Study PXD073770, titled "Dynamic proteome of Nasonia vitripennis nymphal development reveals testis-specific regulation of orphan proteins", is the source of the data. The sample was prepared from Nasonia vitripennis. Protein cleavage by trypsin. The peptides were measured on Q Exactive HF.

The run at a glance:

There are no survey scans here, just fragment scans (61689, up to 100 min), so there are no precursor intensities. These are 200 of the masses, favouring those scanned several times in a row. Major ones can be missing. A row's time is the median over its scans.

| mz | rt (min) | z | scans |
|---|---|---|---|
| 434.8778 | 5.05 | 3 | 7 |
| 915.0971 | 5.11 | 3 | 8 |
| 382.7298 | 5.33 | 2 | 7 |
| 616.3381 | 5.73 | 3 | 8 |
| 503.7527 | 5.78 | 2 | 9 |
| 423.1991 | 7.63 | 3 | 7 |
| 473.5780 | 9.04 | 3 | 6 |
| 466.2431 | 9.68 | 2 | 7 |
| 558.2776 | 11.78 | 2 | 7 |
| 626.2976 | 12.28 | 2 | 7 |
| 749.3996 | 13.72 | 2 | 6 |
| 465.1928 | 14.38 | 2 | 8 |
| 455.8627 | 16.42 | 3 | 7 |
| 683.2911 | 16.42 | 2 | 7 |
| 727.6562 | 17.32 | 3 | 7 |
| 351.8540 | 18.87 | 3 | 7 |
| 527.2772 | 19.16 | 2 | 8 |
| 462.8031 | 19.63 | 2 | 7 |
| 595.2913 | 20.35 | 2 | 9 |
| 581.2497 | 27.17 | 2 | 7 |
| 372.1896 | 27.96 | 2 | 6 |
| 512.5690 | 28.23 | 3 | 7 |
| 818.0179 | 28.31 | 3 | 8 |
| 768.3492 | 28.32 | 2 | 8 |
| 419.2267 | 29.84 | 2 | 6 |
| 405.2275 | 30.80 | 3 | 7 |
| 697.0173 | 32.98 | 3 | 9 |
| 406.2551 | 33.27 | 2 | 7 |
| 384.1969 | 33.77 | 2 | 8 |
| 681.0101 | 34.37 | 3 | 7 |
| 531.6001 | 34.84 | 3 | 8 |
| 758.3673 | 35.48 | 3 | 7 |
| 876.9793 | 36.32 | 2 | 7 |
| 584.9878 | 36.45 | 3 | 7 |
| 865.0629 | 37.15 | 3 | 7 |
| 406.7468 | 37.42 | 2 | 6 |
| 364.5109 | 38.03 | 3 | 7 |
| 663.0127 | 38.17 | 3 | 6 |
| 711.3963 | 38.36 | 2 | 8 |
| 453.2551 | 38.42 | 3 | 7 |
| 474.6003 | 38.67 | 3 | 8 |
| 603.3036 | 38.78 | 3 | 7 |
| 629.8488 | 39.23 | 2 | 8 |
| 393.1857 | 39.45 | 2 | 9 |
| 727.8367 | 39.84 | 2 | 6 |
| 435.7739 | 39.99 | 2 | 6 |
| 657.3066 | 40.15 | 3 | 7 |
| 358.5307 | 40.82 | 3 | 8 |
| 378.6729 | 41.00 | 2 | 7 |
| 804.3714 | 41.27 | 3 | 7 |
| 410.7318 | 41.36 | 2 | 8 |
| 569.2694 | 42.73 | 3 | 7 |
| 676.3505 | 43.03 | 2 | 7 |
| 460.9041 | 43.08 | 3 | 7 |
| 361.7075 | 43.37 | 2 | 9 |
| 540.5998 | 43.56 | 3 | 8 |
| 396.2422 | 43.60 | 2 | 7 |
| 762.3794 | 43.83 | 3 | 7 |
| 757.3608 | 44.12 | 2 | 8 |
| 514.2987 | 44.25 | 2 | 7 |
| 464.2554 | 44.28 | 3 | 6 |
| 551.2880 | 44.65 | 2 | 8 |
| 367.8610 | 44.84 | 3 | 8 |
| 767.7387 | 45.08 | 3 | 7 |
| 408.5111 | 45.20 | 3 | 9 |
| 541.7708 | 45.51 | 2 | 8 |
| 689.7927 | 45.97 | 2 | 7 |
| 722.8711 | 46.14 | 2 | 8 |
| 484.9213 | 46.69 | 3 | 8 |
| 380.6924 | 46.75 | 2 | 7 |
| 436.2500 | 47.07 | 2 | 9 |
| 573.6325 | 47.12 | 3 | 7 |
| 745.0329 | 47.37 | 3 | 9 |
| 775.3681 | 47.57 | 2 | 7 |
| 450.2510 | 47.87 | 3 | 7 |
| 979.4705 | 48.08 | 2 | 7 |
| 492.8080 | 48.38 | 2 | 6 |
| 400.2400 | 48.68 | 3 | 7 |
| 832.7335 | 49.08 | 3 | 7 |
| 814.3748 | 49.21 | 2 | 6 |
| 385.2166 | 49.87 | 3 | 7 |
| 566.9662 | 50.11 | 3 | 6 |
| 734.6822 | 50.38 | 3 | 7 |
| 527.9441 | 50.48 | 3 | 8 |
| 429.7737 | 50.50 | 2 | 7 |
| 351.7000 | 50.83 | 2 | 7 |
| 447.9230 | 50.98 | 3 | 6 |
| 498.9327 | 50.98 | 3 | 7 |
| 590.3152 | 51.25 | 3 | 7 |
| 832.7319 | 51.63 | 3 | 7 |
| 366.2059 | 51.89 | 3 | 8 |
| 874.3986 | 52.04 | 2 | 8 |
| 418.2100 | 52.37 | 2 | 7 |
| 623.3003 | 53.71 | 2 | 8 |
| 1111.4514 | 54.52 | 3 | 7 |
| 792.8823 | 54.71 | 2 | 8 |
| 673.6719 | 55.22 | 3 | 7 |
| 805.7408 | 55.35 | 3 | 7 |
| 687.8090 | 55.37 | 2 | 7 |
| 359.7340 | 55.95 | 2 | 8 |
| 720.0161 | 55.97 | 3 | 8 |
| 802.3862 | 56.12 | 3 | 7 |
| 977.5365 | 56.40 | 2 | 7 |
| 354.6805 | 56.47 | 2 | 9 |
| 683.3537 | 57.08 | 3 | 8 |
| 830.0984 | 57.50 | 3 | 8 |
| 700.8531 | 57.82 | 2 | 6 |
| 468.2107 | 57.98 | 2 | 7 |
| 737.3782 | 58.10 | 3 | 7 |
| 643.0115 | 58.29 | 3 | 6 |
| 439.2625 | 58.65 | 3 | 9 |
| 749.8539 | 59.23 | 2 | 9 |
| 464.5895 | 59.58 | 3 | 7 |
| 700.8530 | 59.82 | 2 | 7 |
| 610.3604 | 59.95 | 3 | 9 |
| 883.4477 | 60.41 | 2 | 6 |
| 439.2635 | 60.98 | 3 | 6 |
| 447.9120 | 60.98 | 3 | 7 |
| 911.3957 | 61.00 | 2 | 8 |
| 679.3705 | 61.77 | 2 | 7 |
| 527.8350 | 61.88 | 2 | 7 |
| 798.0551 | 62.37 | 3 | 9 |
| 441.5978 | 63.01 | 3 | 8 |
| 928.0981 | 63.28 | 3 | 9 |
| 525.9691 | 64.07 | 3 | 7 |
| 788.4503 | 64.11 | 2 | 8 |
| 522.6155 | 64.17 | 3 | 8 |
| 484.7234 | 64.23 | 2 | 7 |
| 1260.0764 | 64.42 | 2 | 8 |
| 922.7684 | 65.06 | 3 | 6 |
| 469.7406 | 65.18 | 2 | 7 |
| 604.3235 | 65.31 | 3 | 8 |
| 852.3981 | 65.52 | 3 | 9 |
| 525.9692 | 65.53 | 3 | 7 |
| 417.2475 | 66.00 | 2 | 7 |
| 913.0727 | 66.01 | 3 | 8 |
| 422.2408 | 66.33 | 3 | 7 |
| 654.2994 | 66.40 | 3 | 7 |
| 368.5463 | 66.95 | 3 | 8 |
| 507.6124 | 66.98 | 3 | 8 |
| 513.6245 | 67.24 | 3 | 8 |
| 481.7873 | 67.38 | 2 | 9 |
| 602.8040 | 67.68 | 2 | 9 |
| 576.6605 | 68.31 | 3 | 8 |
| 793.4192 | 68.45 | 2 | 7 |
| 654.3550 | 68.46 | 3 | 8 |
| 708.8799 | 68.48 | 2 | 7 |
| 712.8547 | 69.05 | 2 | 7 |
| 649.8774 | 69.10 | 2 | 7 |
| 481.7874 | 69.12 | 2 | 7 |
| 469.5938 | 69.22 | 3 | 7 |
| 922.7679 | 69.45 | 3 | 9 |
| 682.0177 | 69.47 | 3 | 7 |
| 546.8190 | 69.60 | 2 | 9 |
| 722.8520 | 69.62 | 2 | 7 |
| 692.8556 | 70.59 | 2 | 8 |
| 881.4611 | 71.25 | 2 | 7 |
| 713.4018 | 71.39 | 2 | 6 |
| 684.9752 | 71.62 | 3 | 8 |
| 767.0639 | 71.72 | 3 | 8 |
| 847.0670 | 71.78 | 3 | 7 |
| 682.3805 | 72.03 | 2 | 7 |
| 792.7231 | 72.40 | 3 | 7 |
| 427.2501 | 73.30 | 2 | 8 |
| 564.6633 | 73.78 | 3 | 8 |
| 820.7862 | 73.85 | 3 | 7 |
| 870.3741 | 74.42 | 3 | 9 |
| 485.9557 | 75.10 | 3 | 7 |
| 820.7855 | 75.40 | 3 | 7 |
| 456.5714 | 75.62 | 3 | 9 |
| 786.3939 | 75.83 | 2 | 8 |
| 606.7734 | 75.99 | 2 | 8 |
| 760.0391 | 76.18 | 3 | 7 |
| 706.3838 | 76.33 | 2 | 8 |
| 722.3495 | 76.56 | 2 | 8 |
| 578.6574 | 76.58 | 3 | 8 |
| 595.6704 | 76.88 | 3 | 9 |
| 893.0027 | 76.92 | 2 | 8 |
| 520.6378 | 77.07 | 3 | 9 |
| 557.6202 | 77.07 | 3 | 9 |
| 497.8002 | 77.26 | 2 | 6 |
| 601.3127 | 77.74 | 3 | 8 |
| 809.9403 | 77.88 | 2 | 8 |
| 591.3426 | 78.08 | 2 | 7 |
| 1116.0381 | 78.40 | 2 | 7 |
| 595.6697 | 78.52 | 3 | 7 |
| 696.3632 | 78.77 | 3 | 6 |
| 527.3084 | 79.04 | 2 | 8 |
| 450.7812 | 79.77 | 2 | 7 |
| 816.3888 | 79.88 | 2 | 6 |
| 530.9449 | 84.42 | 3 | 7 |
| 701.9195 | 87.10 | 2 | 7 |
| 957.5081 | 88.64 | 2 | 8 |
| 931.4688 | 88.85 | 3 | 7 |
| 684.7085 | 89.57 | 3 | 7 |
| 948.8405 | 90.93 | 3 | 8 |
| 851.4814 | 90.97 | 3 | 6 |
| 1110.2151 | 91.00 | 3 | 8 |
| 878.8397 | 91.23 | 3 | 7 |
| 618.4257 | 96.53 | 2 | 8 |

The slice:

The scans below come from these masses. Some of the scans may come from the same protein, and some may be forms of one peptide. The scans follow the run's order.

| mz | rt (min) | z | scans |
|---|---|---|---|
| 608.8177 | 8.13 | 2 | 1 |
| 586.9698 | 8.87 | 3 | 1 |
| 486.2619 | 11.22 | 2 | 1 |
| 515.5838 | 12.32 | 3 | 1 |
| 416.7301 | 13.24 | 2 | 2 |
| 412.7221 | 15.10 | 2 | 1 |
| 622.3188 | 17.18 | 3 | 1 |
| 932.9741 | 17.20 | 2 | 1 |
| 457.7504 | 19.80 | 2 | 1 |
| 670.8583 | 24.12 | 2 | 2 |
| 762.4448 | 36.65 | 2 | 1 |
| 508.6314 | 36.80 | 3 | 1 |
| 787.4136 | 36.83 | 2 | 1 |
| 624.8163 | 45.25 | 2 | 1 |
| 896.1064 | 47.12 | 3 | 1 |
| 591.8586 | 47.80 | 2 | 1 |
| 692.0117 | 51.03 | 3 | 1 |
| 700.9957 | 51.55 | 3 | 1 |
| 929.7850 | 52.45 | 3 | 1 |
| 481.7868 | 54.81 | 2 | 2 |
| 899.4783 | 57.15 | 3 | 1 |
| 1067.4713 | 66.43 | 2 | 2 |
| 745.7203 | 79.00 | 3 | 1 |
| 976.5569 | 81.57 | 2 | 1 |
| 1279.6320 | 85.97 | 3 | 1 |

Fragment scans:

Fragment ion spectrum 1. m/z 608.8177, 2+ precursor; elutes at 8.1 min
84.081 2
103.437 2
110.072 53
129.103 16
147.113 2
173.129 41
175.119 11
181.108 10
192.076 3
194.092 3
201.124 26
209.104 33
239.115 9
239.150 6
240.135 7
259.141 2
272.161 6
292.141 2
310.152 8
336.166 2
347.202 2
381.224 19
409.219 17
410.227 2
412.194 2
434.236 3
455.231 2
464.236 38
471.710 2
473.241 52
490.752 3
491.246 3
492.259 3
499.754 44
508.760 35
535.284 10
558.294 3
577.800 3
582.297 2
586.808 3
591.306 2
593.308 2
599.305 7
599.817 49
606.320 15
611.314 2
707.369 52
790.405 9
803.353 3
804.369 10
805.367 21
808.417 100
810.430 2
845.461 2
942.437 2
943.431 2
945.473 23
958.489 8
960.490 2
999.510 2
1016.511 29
Rank 1: TVAHTTATSATR (99%)
Source protein: Moesin/ezrin/radixin homolog 1 (A0A7M7LKP3)
Fragment annotation:
  110.072 Imm-H
  173.129 a2
  175.119 y1
  181.108 int(AH-CO)
  201.124 b2
  209.104 int(AH)
  239.115 int(HT)
  259.141 y2-NH3
  272.161 b3
  292.141 int(AHT-H2O)
  310.152 int(AHT)
  347.202 y3
  381.224 a4
  409.219 b4
  434.236 y4
  464.236 y9-H2O++
  473.241 y9++
  492.259 b5-H2O
  499.754 y10-H2O++
  508.760 y10++
  535.284 y5
  558.294 y11++
  593.308 b6-H2O
  599.817 p-H2O++
  606.320 y6
  611.314 b6
  707.369 y7
  790.405 y8-H2O
  808.417 y8
  945.473 y9
  1016.511 y10

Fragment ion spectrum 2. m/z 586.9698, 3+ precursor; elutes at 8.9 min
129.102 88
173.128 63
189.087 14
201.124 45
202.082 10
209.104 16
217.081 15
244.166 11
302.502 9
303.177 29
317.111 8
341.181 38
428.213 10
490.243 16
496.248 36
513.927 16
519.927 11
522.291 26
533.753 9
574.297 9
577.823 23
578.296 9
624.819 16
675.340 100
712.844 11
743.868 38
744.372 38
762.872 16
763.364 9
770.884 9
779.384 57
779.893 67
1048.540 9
Rank 1: TVAHTTATSATRQEQR isolated at M+1 (90%)
Source protein: Moesin/ezrin/radixin homolog 1 (A0A7M7LKP3)
Fragment annotation:
  173.128 a2
  189.087 int(TS)
  201.124 b2
  209.104 int(AH)
  244.166 a3
  303.177 y2
  496.248 y13+++
  519.927 y14+++
  574.297 y10++
  624.819 y11++
  675.340 y12++
  743.868 y13++
  744.372 y13++ isotope
  770.884 y14-NH3++
  779.384 y14++

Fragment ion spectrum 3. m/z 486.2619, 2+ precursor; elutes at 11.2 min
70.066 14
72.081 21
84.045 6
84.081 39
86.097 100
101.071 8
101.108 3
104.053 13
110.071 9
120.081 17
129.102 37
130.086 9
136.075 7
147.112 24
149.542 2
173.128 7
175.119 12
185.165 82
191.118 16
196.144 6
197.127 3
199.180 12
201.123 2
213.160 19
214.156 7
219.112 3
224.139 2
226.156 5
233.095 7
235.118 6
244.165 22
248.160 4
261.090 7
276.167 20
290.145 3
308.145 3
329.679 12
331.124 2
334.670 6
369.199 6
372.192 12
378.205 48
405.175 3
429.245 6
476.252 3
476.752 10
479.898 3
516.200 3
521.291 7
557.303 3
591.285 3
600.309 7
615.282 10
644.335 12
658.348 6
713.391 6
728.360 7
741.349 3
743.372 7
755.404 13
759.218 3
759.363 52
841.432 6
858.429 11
Rank 1: IVDSQGQPK (99%)
Source protein: Moesin/ezrin/radixin homolog 1 (A0A7M7LKP3)
Fragment annotation:
  70.066 Imm-P
  72.081 Imm-V
  84.045 Imm-Q-NH3
  84.081 Imm-K-NH3
  86.097 Imm-L/I
  101.071 Imm-Q
  101.108 Imm-K
  129.102 y1-H2O
  130.086 y1-NH3
  147.112 y1
  185.165 a2
  213.160 b2
  226.156 y2-H2O
  244.165 y2
  331.124 int(DSQ)
  429.245 y4
  557.303 y5
  644.335 y6
  728.360 b7
  741.349 y7-H2O
  759.363 y7
  858.429 y8

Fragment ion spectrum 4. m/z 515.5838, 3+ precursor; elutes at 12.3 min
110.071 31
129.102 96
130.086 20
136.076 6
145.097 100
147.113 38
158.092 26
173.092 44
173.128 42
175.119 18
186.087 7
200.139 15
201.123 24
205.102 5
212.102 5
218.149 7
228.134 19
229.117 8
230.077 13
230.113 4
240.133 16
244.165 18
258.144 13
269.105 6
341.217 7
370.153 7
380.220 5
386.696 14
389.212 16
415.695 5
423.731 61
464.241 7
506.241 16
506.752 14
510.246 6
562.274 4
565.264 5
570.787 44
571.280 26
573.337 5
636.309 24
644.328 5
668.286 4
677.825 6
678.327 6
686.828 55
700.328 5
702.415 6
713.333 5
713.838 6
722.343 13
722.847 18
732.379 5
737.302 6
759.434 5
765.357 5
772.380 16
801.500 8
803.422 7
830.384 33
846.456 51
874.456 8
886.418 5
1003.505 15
Rank 1: TATMHEDLEKNQK (99%)
Source protein: Moesin/ezrin/radixin homolog 1 (A0A7M7LKP3)
Fragment annotation:
  110.071 Imm-H
  129.102 y1-H2O
  130.086 y1-NH3
  145.097 a2
  147.113 y1
  173.092 b2
  201.123 int(DL-CO)
  229.117 int(DL)
  258.144 y2-NH3
  269.105 int(MH)
  370.153 int(TMH)
  380.220 y6++
  389.212 y3
  562.274 y9-NH3++
  570.787 y9++
  636.309 y10++
  677.825 y11-H2O++
  678.327 y11-NH3++
  686.828 y11++
  713.333 y12-H2O++
  713.838 y12-NH3++
  722.343 y12++
  722.847 y12++ isotope
  759.434 y6
  874.456 y7
  1003.505 y8

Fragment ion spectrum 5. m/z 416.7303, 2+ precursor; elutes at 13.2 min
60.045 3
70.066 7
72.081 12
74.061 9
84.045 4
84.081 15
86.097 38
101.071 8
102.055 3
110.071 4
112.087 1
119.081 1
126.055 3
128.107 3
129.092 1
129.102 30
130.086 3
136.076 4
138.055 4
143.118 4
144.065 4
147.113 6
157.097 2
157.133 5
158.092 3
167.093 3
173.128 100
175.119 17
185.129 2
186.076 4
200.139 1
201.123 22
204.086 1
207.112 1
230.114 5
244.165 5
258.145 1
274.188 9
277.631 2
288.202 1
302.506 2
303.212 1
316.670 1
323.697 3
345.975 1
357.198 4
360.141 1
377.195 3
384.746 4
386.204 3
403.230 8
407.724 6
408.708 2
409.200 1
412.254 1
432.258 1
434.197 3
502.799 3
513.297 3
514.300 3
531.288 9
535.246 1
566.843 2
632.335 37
Rank 1: TVTQEVR (99%)
Source protein: Moesin/ezrin/radixin homolog 1 (A0A7M7LKP3)
Fragment annotation:
  72.081 Imm-V
  74.061 a1
  84.045 Imm-E-H2O
  101.071 Imm-Q
  102.055 Imm-E
  112.087 Imm-R-NH3
  158.092 y1-NH3
  173.128 a2
  175.119 y1
  201.123 b2
  230.114 int(TQ)
  274.188 y2
  316.670 y5++
  357.198 y6-H2O++
  386.204 y3-NH3
  403.230 y3
  407.724 p-H2O++
  531.288 y4
  632.335 y5

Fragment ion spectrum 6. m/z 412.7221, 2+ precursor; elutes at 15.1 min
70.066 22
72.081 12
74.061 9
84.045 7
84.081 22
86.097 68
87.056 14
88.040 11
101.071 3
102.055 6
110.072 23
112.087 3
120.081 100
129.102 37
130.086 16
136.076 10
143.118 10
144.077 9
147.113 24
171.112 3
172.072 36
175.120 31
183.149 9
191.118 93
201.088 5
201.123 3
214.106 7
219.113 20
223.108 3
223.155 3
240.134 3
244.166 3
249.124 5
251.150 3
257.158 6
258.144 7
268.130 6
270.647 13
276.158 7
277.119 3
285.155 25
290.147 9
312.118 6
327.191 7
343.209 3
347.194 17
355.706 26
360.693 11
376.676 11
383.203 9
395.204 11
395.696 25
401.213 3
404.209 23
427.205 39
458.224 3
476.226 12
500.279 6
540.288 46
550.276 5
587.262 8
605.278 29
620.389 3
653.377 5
Rank 1: NGLLHDR (99%)
Source protein: Moesin/ezrin/radixin homolog 1 (A0A7M7LKP3)
Fragment annotation:
  86.097 Imm-L/I
  87.056 a1
  88.040 Imm-D
  110.072 Imm-H
  112.087 Imm-R-NH3
  144.077 a2
  172.072 b2
  175.120 y1
  257.158 a3
  268.130 b3-NH3
  270.647 y4++
  285.155 b3
  290.147 y2
  327.191 y5++
  347.194 y6-NH3++
  355.706 y6++
  404.209 p-NH3++
  427.205 y3
  540.288 y4
  653.377 y5

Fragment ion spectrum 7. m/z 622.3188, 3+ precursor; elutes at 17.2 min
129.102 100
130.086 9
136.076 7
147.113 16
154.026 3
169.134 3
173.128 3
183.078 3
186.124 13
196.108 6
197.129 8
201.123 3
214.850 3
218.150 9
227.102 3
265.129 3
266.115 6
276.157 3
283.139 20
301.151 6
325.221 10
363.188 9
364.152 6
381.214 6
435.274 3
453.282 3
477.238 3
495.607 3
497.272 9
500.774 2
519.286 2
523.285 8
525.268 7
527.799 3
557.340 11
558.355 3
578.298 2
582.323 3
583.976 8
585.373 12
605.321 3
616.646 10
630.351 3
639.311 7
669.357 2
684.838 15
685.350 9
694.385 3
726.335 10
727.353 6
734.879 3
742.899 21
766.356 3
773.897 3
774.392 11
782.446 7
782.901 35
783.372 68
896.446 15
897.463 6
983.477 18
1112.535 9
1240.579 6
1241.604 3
Rank 1: DGKPVKQESLGSNGSYAK (99%)
Source protein: Moesin/ezrin/radixin homolog 1 (A0A7M7LKP3)
Fragment annotation:
  129.102 y1-H2O
  130.086 y1-NH3
  136.076 Imm-Y
  147.113 y1
  169.134 int(PV-CO)
  186.124 int(GK)
  197.129 int(PV)
  201.123 y2-NH3
  218.150 y2
  283.139 b3-H2O
  301.151 b3
  325.221 int(KPV)
  381.214 y3
  453.282 int(PVKQ)
  497.272 b5
  525.268 y5
  582.323 int(PVKQE)
  583.976 y17+++
  616.646 p-NH3+++
  639.311 y6
  669.357 int(PVKQES)
  684.838 y13++
  726.335 y7
  773.897 y15-H2O++
  774.392 y15-NH3++
  782.901 y15++
  783.372 y8
  896.446 y9
  983.477 y10
  1112.535 y11
  1240.579 y12

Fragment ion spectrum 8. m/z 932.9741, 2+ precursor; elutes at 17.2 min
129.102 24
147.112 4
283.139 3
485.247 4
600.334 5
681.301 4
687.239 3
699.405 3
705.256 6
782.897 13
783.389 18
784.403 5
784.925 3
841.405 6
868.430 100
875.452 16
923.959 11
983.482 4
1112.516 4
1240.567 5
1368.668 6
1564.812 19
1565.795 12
The same neutral mass as scan 7, at another charge and at about the same time. The peaks in common include that scan's y1, y10, y11, y12 and y15++.
Rank 1: DGKPVKQESLGSNGSYAK (90%)
Source protein: Moesin/ezrin/radixin homolog 1 (A0A7M7LKP3)
Fragment annotation:
  129.102 y1-H2O
  147.112 y1
  283.139 b3-H2O
  485.247 b9++
  782.897 y15++
  875.452 y17++
  923.959 p-H2O++
  983.482 y10
  1112.516 y11
  1240.567 y12
  1368.668 y13
  1564.812 y15

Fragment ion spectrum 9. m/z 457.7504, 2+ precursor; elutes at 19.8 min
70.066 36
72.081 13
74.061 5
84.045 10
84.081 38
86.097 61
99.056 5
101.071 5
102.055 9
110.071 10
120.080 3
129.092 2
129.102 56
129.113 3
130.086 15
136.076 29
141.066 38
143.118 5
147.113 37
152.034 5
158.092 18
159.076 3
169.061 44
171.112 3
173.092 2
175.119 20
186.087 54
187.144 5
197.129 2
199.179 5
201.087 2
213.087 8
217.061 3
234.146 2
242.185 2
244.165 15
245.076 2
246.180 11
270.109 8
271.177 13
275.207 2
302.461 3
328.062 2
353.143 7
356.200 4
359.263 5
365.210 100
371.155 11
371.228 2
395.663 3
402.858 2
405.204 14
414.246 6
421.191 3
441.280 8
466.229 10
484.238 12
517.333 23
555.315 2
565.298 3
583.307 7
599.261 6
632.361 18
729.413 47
Rank 1: ANPDGTIVK (99%)
Source protein: Moesin/ezrin/radixin homolog 1 (A0A7M7LKP3)
Fragment annotation:
  70.066 Imm-P
  72.081 Imm-V
  74.061 Imm-T
  84.081 Imm-K-NH3
  86.097 Imm-L/I
  129.102 y1-H2O
  130.086 y1-NH3
  141.066 int(GT-H2O)
  147.113 y1
  158.092 a2
  159.076 int(GT)
  169.061 b2-NH3
  186.087 b2
  213.087 int(PD)
  246.180 y2
  270.109 int(PDG)
  359.263 y3
  365.210 y7++
  371.155 int(PDGT)
  371.228 int(GTIV)
  484.238 int(PDGTI)
  517.333 y5
  583.307 int(PDGTIV)
  632.361 y6
  729.413 y7

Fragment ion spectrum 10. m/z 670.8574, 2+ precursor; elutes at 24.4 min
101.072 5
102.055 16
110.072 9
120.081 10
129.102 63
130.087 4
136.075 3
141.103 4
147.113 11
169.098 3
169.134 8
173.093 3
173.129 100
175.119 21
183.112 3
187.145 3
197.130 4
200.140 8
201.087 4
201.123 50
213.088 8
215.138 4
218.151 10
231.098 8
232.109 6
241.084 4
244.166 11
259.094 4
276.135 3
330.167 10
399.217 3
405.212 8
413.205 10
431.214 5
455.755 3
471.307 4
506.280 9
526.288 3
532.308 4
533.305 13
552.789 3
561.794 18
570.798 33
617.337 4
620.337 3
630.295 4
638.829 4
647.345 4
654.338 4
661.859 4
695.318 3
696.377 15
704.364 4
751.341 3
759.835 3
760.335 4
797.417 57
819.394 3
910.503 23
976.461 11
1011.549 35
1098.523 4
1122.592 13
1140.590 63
Rank 1: TVETITYKTER (99%)
Source protein: Moesin/ezrin/radixin homolog 1 (A0A7M7LKP3)
Fragment annotation:
  102.055 Imm-E
  136.075 Imm-Y
  173.129 a2
  175.119 y1
  183.112 b2-H2O
  187.145 int(TI-CO)
  197.130 int(TI-H2O)
  201.123 b2
  213.088 int(ET-H2O)
  215.138 int(TI)
  231.098 int(ET)
  330.167 b3
  399.217 y6++
  405.212 y3
  413.205 b4-H2O
  431.214 b4
  455.755 y7++
  506.280 y8++
  526.288 b5-H2O
  533.305 y4
  561.794 y9-H2O++
  570.798 y9++
  620.337 y10++
  661.859 p-H2O++
  696.377 y5
  797.417 y6
  910.503 y7
  1011.549 y8
  1122.592 y9-H2O
  1140.590 y9

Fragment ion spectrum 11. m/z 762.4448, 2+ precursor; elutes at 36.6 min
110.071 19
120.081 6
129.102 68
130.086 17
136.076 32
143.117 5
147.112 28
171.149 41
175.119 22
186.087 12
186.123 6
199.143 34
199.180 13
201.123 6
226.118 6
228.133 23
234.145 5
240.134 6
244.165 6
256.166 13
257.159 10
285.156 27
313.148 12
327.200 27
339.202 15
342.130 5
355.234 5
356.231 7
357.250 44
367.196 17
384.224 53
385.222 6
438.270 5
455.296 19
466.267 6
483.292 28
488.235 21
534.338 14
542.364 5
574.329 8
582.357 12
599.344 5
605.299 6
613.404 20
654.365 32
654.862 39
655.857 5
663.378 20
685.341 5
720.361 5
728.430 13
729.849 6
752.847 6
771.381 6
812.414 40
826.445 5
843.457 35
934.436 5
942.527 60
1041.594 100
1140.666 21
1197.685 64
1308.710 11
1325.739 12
Rank 1: VVQGVVVDDAGKPLK (99%)
Source protein: Moesin/ezrin/radixin homolog 1 (A0A7M7LKP3)
Fragment annotation:
  129.102 y1-H2O
  130.086 y1-NH3
  147.112 y1
  171.149 a2
  186.087 int(QG)
  186.123 int(GK)
  199.143 b2
  228.133 int(VQ)
  256.166 int(GVV)
  257.159 int(AGK)
  285.156 int(VQG)
  327.200 b3
  355.234 int(GVVV)
  356.231 a4
  357.250 y3
  367.196 b4-NH3
  384.224 b4
  455.296 a5
  466.267 b5-NH3
  483.292 b5
  542.364 y5
  582.357 b6
  599.344 y12++
  613.404 y6
  654.365 y13-H2O++
  654.862 y13-NH3++
  663.378 y13++
  728.430 y7
  843.457 y8
  942.527 y9
  1041.594 y10
  1140.666 y11
  1197.685 y12
  1308.710 y13-NH3
  1325.739 y13

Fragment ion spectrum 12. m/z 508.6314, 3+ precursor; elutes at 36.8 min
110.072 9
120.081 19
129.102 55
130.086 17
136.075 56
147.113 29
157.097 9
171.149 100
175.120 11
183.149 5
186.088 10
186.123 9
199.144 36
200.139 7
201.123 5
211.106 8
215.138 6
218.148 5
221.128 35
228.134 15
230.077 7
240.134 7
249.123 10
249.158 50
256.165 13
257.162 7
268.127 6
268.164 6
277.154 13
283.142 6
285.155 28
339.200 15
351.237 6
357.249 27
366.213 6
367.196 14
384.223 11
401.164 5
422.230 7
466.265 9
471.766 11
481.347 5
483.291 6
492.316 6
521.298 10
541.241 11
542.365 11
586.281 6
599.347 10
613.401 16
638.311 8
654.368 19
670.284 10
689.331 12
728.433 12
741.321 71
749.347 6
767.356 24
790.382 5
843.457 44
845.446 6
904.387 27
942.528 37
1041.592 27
The same neutral mass as scan 11, at another charge and at about the same time. The peaks in common include scan 11's y3, y5, y6, y7, y8, y9, y10 and y12++.
Rank 1: VVQGVVVDDAGKPLK (99%)
Source protein: Moesin/ezrin/radixin homolog 1 (A0A7M7LKP3)
Fragment annotation:
  129.102 y1-H2O
  130.086 y1-NH3
  147.113 y1
  157.097 int(GV)
  171.149 a2
  186.088 int(QG)
  186.123 int(GK)
  199.144 b2
  200.139 int(VQ-CO)
  228.134 int(VQ)
  256.165 int(GVV)
  257.162 int(AGK)
  285.155 int(VQG)
  357.249 y3
  366.213 b4-H2O
  367.196 b4-NH3
  384.223 b4
  401.164 int(VDDA)
  422.230 y8++
  466.265 b5-NH3
  471.766 y9++
  483.291 b5
  521.298 y10++
  542.365 y5
  599.347 y12++
  613.401 y6
  654.368 y13-H2O++
  728.433 y7
  843.457 y8
  942.528 y9
  1041.592 y10

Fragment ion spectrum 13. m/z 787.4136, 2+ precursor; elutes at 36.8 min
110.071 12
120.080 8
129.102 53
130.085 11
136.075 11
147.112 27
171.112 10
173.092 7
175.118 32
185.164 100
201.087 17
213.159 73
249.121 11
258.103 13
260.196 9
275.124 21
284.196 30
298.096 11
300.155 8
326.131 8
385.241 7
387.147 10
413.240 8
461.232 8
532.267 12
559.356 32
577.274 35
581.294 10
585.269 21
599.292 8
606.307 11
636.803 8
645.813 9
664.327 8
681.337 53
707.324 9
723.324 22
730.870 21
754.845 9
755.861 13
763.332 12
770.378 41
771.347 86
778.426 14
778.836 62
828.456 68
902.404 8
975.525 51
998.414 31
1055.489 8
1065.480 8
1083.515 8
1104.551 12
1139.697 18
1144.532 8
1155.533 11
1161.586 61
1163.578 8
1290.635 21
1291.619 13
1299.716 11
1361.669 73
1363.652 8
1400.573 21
Rank 1: IVAEGEFGPDGNKIK (99%)
Source protein: Moesin/ezrin/radixin homolog 1 (A0A7M7LKP3)
Fragment annotation:
  120.080 Imm-F
  129.102 y1-H2O
  130.085 y1-NH3
  147.112 y1
  171.112 int(VA)
  173.092 int(AE-CO)
  185.164 a2
  201.087 int(AE)
  213.159 b2
  260.196 y2
  284.196 b3
  300.155 int(VAE)
  385.241 a4
  387.147 int(AEGE)
  413.240 b4
  559.356 y5
  581.294 y11++
  599.292 b6
  636.803 y12-H2O++
  645.813 y12++
  681.337 y13++
  730.870 y14++
  828.456 y8
  975.525 y9
  1104.551 y10
  1161.586 y11
  1290.635 y12
  1361.669 y13
Further peaks fit a co-eluting peptide: EFESYRADC(+57.02)IER [z=2] - y1 175.118, y4 577.274, y6 763.332, b8 998.414, b11 1400.573

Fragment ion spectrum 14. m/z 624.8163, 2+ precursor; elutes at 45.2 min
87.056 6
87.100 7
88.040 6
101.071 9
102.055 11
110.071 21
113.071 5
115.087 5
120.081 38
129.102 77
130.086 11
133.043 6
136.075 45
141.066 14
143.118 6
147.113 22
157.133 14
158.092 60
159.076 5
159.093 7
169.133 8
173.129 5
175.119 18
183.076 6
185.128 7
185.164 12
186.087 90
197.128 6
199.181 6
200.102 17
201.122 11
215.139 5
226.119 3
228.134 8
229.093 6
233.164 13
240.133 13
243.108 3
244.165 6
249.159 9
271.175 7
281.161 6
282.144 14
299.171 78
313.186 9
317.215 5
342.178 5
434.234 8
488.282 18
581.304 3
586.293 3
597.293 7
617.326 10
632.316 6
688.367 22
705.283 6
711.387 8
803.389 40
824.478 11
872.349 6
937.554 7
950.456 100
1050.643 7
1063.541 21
Rank 1: NAIFDAEGNAVK (99%)
Source protein: Moesin/ezrin/radixin homolog 1 (A0A7M7LKP3)
Fragment annotation:
  87.056 a1
  88.040 Imm-D
  102.055 Imm-E
  120.081 Imm-F
  129.102 y1-H2O
  130.086 y1-NH3
  147.113 y1
  157.133 int(AI-CO)
  158.092 a2
  185.128 int(AI)
  186.087 b2
  243.108 int(GNA)
  271.175 a3
  281.161 b3-H2O
  282.144 b3-NH3
  299.171 b3
  317.215 y3
  342.178 int(GNAV)
  488.282 y5
  617.326 y6
  688.367 y7
  803.389 y8
  950.456 y9
  1063.541 y10

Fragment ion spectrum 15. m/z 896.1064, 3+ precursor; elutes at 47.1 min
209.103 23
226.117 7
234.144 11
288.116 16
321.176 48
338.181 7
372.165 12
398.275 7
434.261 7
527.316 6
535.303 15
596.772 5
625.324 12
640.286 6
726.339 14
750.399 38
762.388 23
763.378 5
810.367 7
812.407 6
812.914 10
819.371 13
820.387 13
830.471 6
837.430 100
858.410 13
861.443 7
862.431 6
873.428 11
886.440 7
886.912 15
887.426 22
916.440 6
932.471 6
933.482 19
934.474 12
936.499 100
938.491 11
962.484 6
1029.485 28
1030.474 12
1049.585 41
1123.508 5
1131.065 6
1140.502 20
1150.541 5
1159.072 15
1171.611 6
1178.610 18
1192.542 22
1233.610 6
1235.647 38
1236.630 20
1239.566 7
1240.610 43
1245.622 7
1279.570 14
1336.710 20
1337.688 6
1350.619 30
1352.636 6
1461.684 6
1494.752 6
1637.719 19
Rank 1: KVAVESEDGNYSATGEIVSSQTISSK (99%)
Source protein: Moesin/ezrin/radixin homolog 1 (A0A7M7LKP3)
Fragment annotation:
  234.144 y2
  288.116 int(TGE)
  321.176 y3
  398.275 b4
  434.261 y4
  527.316 b5
  535.303 y5
  596.772 b11++
  640.286 b12++
  726.339 b14++
  750.399 y7
  810.367 b16-H2O++
  819.371 b16++
  820.387 y24+++
  837.430 y8
  858.410 b8
  886.440 y17++
  916.440 b18-H2O++
  936.499 y9
  1029.485 b10
  1049.585 y10
  1178.610 y11
  1192.542 b11
  1235.647 y12
  1279.570 b12
  1336.710 y13
  1350.619 b13
  1494.752 y15
  1637.719 b16

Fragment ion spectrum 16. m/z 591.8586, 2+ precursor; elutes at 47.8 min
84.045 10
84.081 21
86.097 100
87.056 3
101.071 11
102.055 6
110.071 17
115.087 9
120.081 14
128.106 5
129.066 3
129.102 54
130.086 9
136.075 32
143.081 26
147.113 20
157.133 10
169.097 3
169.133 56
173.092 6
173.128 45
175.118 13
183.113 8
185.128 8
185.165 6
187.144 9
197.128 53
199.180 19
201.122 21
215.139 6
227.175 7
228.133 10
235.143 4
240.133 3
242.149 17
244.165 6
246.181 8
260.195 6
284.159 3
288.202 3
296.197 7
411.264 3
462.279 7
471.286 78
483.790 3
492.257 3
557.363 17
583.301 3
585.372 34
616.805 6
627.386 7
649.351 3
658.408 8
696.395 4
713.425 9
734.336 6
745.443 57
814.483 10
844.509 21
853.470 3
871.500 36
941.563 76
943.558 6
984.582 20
Rank 1: AAVPVSTPTIVK (99%)
Source protein: Moesin/ezrin/radixin homolog 1 (A0A7M7LKP3)
Fragment annotation:
  84.081 Imm-K-NH3
  86.097 Imm-L/I
  115.087 a2
  129.102 y1-H2O
  130.086 y1-NH3
  143.081 b2
  147.113 y1
  169.133 int(VP-CO)
  187.144 int(TI-CO)
  197.128 int(VP)
  215.139 int(TI)
  242.149 b3
  246.181 y2
  284.159 int(PVS)
  296.197 int(VPV)
  462.279 y9-H2O++
  471.286 y9++
  557.363 y5
  658.408 y6
  745.443 y7
  844.509 y8
  941.563 y9
Further peaks fit a co-eluting peptide: VTLGTQPTVLR [z=2] - y1 175.118, b2 201.122, y2 288.202, y5 585.372, y6 713.425, y8 871.500, y9 984.582

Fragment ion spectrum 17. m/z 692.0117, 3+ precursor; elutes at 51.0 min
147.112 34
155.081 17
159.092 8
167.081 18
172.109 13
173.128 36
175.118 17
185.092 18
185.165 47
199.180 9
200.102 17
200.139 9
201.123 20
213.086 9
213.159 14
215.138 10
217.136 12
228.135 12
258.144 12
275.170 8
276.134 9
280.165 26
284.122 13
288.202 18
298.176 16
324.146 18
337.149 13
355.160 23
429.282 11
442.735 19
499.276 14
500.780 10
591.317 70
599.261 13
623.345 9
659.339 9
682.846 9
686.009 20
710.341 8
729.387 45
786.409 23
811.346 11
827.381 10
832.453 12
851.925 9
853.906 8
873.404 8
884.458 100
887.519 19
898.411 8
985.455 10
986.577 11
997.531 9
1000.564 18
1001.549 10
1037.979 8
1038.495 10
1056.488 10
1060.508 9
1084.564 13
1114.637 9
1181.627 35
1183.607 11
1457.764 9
Rank 1: QATAMNPDMQVEKIEIQK (90%)
Source protein: Moesin/ezrin/radixin homolog 1 (A0A7M7LKP3)
Fragment annotation:
  147.112 y1
  172.109 a2
  200.102 b2
  258.144 y2-NH3
  275.170 y2
  284.122 b3-NH3
  355.160 b4-NH3
  599.261 b6-H2O
  623.345 y10++
  686.009 p-H2O+++
  729.387 y12++
  786.409 y13++
  811.346 b8-H2O
  851.925 y14++
  887.519 y7
  986.577 y8
  1114.637 y9
  1457.764 y12

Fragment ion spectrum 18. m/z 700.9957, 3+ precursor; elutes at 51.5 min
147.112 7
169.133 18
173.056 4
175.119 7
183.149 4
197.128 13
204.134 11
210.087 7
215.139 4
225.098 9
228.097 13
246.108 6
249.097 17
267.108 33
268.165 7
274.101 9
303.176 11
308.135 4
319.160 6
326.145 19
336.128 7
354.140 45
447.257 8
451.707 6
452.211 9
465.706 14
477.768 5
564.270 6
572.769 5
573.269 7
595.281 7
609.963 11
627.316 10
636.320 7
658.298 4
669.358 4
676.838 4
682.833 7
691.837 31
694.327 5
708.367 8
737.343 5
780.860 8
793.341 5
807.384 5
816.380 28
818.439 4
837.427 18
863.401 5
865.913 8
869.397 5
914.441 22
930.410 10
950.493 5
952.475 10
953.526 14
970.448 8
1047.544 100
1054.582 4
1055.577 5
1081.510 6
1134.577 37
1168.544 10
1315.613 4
Rank 1: DGTPVASGTFSEDGSFVKDGK (99%)
Source protein: Moesin/ezrin/radixin homolog 1 (A0A7M7LKP3)
Fragment annotation:
  147.112 y1
  173.056 b2
  204.134 y2
  246.108 a3
  268.165 int(PVA)
  274.101 b3
  319.160 y3
  447.257 y4
  452.211 b5-H2O
  609.963 y18+++
  737.343 y14++
  780.860 y15++
  816.380 y16++
  865.913 y17++
  914.441 y18++
  952.475 y9
  1081.510 y10
  1168.544 y11
  1315.613 y12
Further peaks fit a co-eluting peptide: SADFRSEHITPDAPEAIIK [z=3] - b7 793.341, b8 930.410, y9 953.526, y10 1054.582

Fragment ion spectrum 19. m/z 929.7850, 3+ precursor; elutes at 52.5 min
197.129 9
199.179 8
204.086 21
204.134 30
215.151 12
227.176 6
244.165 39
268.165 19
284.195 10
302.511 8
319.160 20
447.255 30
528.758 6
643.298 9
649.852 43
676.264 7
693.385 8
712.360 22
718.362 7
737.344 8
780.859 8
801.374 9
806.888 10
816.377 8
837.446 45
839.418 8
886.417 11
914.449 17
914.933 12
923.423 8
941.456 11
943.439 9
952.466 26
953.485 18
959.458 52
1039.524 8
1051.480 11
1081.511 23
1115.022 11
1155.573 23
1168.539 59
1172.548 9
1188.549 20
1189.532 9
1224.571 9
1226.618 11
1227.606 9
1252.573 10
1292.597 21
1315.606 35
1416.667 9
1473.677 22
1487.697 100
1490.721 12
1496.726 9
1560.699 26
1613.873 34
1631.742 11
Rank 1: GLIC(+57.02)NKDGTPVASGTFSEDGSFVKDGK isolated at M+1 (99%)
Source protein: Moesin/ezrin/radixin homolog 1 (A0A7M7LKP3)
Fragment annotation:
  197.129 int(PV)
  199.179 int(LI-CO)
  204.134 y2
  227.176 int(LI)
  268.165 int(PVA)
  284.195 b3
  319.160 y3
  447.255 y4
  528.758 b10++
  693.385 y6
  737.344 y14++
  780.859 y15++
  801.374 b16-NH3++
  816.377 y16++
  837.446 y8
  914.449 y18++
  941.456 b9-H2O
  952.466 y9
  959.458 b9
  1081.511 y10
  1115.022 y22++
  1155.573 b11
  1168.539 y11
  1226.618 b12
  1315.606 y12
  1416.667 y13
  1473.677 y14
  1560.699 y15
  1631.742 y16

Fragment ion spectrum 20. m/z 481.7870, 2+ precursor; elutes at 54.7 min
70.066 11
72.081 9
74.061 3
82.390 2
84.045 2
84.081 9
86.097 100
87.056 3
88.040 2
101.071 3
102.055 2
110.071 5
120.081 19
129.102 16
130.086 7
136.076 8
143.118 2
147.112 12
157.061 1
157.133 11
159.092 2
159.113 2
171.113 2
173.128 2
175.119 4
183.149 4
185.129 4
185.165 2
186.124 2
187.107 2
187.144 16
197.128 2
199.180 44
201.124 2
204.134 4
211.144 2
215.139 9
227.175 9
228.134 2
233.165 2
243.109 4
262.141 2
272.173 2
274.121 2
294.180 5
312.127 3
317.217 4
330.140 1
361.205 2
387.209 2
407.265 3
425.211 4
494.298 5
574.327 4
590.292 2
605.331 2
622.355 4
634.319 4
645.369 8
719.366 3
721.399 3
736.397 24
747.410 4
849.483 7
Rank 1: LLNQSLFK (99%)
Source protein: Moesin/ezrin/radixin homolog 1 (A0A7M7LKP3)
Fragment annotation:
  84.045 Imm-Q-NH3
  84.081 Imm-K-NH3
  86.097 Imm-L/I
  87.056 Imm-N
  101.071 Imm-Q
  120.081 Imm-F
  129.102 y1-H2O
  130.086 y1-NH3
  147.112 y1
  173.128 int(SL-CO)
  199.180 a2
  201.124 int(SL)
  227.175 b2
  228.134 int(LN)
  243.109 int(NQ)
  294.180 y2
  312.127 int(NQS-H2O)
  330.140 int(NQS)
  407.265 y3
  494.298 y4
  605.331 y5-NH3
  622.355 y5
  719.366 y6-NH3
  736.397 y6
  849.483 y7

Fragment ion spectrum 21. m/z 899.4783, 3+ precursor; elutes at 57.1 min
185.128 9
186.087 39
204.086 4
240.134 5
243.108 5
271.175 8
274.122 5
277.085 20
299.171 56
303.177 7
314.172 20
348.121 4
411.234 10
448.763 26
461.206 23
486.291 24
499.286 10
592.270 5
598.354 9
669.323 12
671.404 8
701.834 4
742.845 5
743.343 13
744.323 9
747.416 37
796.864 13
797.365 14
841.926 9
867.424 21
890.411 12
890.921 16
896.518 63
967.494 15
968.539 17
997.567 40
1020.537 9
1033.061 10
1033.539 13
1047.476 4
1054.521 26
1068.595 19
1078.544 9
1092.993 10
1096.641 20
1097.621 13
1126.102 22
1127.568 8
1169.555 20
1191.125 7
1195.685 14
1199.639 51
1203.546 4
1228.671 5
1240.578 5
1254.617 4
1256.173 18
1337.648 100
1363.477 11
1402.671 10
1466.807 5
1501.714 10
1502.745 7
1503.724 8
Rank 1: NAIFDAEGNAVKDGVVVTPQGKPLEK (99%)
Source protein: Moesin/ezrin/radixin homolog 1 (A0A7M7LKP3)
Fragment annotation:
  186.087 b2
  243.108 int(GNA)
  271.175 a3
  299.171 b3
  411.234 int(PQGK)
  448.763 y8++
  486.291 y4
  499.286 y9++
  598.354 y11++
  671.404 y6
  701.834 b14++
  742.845 b15-NH3++
  743.343 b7-H2O
  744.323 b7-NH3
  841.926 b17-NH3++
  896.518 y8
  968.539 y19++
  997.567 y9
  1033.061 y20++
  1068.595 y21++
  1096.641 y10
  1126.102 y22++
  1191.125 y23-NH3++
  1195.685 y11
  1199.639 y23++
  1256.173 y24++
  1402.671 b14
  1466.807 y14
  1501.714 b15
Further peaks fit a co-eluting peptide: LAEM(+15.99)PADSGYPAYLGAR [z=2] - b2 185.128, y3 303.177, b3 314.172, b4 461.206, y7 747.416, y9 967.494, y11 1169.555, y13 1337.648

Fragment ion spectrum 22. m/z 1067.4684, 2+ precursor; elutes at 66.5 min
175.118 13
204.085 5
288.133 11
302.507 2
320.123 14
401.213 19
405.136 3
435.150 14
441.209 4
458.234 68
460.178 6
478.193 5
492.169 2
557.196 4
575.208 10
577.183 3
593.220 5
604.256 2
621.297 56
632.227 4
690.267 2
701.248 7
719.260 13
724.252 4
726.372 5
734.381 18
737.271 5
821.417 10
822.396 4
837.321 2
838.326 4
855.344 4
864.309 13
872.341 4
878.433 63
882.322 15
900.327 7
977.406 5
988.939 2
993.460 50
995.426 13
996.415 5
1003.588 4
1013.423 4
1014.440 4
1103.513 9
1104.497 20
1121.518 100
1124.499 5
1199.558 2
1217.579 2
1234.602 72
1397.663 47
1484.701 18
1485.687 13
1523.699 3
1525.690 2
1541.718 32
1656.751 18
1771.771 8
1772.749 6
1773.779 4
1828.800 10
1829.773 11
Rank 1: GTFGDDGSYIQDGSIYGPER (99%)
Source protein: Moesin/ezrin/radixin homolog 1 (A0A7M7LKP3)
Fragment annotation:
  175.118 y1
  288.133 b3-H2O
  320.123 int(FGD)
  401.213 y3
  435.150 int(FGDD)
  441.209 y4-NH3
  458.234 y4
  460.178 b5-H2O
  478.193 b5
  575.208 b6-H2O
  593.220 b6
  621.297 y5
  632.227 b7-H2O
  719.260 b8-H2O
  734.381 y6
  737.271 b8
  821.417 y7
  872.341 a9
  878.433 y8
  882.322 b9-H2O
  900.327 b9
  993.460 y9
  1013.423 b10
  1103.513 y10-H2O
  1104.497 y10-NH3
  1121.518 y10
  1217.579 y11-NH3
  1234.602 y11
  1397.663 y12
  1484.701 y13
  1523.699 y14-H2O
  1541.718 y14
  1656.751 y15
  1771.771 y16
  1828.800 y17

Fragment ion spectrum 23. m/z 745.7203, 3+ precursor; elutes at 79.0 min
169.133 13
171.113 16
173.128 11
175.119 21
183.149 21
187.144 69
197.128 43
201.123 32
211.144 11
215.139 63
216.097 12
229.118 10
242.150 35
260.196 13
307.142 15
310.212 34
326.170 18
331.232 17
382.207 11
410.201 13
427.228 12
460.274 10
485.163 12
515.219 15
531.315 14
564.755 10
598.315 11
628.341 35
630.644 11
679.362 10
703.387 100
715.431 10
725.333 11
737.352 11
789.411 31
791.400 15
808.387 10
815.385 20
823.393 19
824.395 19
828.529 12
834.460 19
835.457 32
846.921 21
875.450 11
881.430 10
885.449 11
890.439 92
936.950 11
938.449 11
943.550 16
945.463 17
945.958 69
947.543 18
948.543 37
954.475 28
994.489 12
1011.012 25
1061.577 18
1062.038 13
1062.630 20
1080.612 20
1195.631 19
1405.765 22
Rank 1: ITIQSDGDPIDHDLALAEAIK (99%)
Source protein: Moesin/ezrin/radixin homolog 1 (A0A7M7LKP3)
Fragment annotation:
  183.149 int(PI-CO)
  187.144 a2
  197.128 b2-H2O
  201.123 int(ID-CO)
  211.144 int(PI)
  215.139 b2
  216.097 int(QS)
  229.118 int(ID)
  242.150 int(IQ)
  260.196 y2
  310.212 b3-H2O
  326.170 int(DPI)
  331.232 y3
  460.274 y4
  531.315 y5
  598.315 y11++
  703.387 y13++
  715.431 y7
  789.411 y15++
  828.529 y8
  846.921 y16++
  881.430 y17-H2O++
  890.439 y17++
  943.550 y9
  945.463 y18-H2O++
  945.958 y18-NH3++
  954.475 y18++
  1011.012 y19++
  1080.612 y10
  1195.631 y11
  1405.765 y13

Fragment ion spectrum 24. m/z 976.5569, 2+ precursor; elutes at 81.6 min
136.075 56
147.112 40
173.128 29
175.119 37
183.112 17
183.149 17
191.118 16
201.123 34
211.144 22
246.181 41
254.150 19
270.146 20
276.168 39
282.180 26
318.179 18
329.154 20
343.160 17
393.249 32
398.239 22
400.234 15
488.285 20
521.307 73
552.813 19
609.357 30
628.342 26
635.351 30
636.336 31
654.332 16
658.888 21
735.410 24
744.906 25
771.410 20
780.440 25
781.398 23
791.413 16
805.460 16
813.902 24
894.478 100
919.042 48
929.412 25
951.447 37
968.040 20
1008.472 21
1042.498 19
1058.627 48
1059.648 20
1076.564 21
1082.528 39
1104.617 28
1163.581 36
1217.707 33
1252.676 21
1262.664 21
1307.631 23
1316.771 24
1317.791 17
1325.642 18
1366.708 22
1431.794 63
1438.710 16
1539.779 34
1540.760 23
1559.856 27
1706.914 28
Rank 1: DGRPLNQIPLIVDGAFVK (99%)
Source protein: Moesin/ezrin/radixin homolog 1 (A0A7M7LKP3)
Fragment annotation:
  147.112 y1
  183.149 int(PL-CO)
  211.144 int(PL)
  246.181 y2
  329.154 b3
  343.160 int(VDGA)
  393.249 y3
  521.307 y5
  552.813 b10++
  609.357 b11++
  636.336 y6
  658.888 b12++
  735.410 y7
  744.906 b14++
  780.440 b15++
  781.398 b7
  894.478 b8
  919.042 y17++
  968.040 p-NH3++
  1058.627 y10
  1104.617 b10
  1217.707 b11
  1316.771 b12
  1431.794 b13
  1559.856 b15
  1706.914 b16

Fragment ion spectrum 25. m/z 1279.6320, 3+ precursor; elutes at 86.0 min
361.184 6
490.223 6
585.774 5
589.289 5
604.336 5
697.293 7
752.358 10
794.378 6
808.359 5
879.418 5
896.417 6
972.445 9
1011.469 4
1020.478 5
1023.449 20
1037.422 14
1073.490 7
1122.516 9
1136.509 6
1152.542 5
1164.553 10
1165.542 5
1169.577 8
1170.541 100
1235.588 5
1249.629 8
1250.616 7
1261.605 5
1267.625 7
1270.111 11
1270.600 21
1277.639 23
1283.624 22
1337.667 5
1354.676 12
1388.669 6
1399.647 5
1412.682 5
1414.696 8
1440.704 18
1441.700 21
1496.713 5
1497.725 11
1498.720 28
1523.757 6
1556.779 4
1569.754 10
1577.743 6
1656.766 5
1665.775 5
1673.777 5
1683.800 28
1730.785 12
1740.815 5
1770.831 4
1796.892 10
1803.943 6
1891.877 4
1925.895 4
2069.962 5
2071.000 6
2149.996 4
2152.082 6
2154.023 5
Rank 1: TDETYIRDGLIYGWGGQLLNAGSALPTGYYVEEGR isolated at M+2 (99%)
Source protein: Moesin/ezrin/radixin homolog 1 (A0A7M7LKP3)
Fragment annotation:
  361.184 y3
  490.223 y4
  585.774 y10++
  589.289 y5
  752.358 y6
  879.418 b7
  972.445 y8
  1011.469 b18-NH3++
  1073.490 y9
  1152.542 y10-H2O
  1164.553 b10
  1169.577 y22++
  1170.541 y10
  1267.625 b24-H2O++
  1270.600 y24-H2O++
  1277.639 b11
  1283.624 y11
  1354.676 y12
  1412.682 y27-NH3++
  1440.704 b12
  1441.700 y13
  1497.725 b13
  1498.720 y14
  1556.779 y29++
  1569.754 y15
  1665.775 b14-H2O
  1683.800 b14
  1740.815 b15
  1796.892 y17
  1925.895 b17
  2152.082 b19

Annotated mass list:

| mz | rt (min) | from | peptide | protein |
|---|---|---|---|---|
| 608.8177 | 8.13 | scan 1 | TVAHTTATSATR | Moesin/ezrin/radixin homolog 1 (A0A7M7LKP3) |
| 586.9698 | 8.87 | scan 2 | TVAHTTATSATRQEQR isolated at M+1 | Moesin/ezrin/radixin homolog 1 (A0A7M7LKP3) |
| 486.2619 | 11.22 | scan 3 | IVDSQGQPK | Moesin/ezrin/radixin homolog 1 (A0A7M7LKP3) |
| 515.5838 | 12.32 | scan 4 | TATMHEDLEKNQK | Moesin/ezrin/radixin homolog 1 (A0A7M7LKP3) |
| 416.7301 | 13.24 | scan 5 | TVTQEVR | Moesin/ezrin/radixin homolog 1 (A0A7M7LKP3) |
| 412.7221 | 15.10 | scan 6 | NGLLHDR | Moesin/ezrin/radixin homolog 1 (A0A7M7LKP3) |
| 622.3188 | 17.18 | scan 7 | DGKPVKQESLGSNGSYAK | Moesin/ezrin/radixin homolog 1 (A0A7M7LKP3) |
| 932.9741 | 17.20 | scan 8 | DGKPVKQESLGSNGSYAK | Moesin/ezrin/radixin homolog 1 (A0A7M7LKP3) |
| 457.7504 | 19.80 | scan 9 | ANPDGTIVK | Moesin/ezrin/radixin homolog 1 (A0A7M7LKP3) |
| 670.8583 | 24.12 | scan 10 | TVETITYKTER | Moesin/ezrin/radixin homolog 1 (A0A7M7LKP3) |
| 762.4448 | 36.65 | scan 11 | VVQGVVVDDAGKPLK | Moesin/ezrin/radixin homolog 1 (A0A7M7LKP3) |
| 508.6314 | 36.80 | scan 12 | VVQGVVVDDAGKPLK | Moesin/ezrin/radixin homolog 1 (A0A7M7LKP3) |
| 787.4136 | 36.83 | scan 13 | IVAEGEFGPDGNKIK | Moesin/ezrin/radixin homolog 1 (A0A7M7LKP3) |
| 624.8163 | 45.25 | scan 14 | NAIFDAEGNAVK | Moesin/ezrin/radixin homolog 1 (A0A7M7LKP3) |
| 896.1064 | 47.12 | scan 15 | KVAVESEDGNYSATGEIVSSQTISSK | Moesin/ezrin/radixin homolog 1 (A0A7M7LKP3) |
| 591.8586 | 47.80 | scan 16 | AAVPVSTPTIVK | Moesin/ezrin/radixin homolog 1 (A0A7M7LKP3) |
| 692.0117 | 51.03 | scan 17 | QATAMNPDMQVEKIEIQK | Moesin/ezrin/radixin homolog 1 (A0A7M7LKP3) |
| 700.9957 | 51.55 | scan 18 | DGTPVASGTFSEDGSFVKDGK | Moesin/ezrin/radixin homolog 1 (A0A7M7LKP3) |
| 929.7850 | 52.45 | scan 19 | GLIC(+57.02)NKDGTPVASGTFSEDGSFVKDGK isolated at M+1 | Moesin/ezrin/radixin homolog 1 (A0A7M7LKP3) |
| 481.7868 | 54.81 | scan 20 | LLNQSLFK | Moesin/ezrin/radixin homolog 1 (A0A7M7LKP3) |
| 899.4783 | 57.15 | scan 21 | NAIFDAEGNAVKDGVVVTPQGKPLEK | Moesin/ezrin/radixin homolog 1 (A0A7M7LKP3) |
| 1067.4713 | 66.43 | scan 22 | GTFGDDGSYIQDGSIYGPER | Moesin/ezrin/radixin homolog 1 (A0A7M7LKP3) |
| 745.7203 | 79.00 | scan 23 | ITIQSDGDPIDHDLALAEAIK | Moesin/ezrin/radixin homolog 1 (A0A7M7LKP3) |
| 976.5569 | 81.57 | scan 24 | DGRPLNQIPLIVDGAFVK | Moesin/ezrin/radixin homolog 1 (A0A7M7LKP3) |
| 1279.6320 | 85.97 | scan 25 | TDETYIRDGLIYGWGGQLLNAGSALPTGYYVEEGR isolated at M+2 | Moesin/ezrin/radixin homolog 1 (A0A7M7LKP3) |

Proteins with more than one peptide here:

- Scans 1, 2, 3, 4, 5, 6, 7, 8, 9, 10, 11, 12, 13, 14, 15, 16, 17, 18, 19, 20, 21, 22, 23, 24 and 25: 23 peptides of Moesin/ezrin/radixin homolog 1 (A0A7M7LKP3). These scans cover residues 1078-1102, 1106-1113, 1153-1170, 1281-1295, 1324-1332, 1364-1398, 1435-1454, 1512-1520, 1569-1609, 1622-1648, 1707-1718, 1780-1792, 1800-1822, 1904-1929, 1932-1942 and 1954-1992 of its 1996 residues.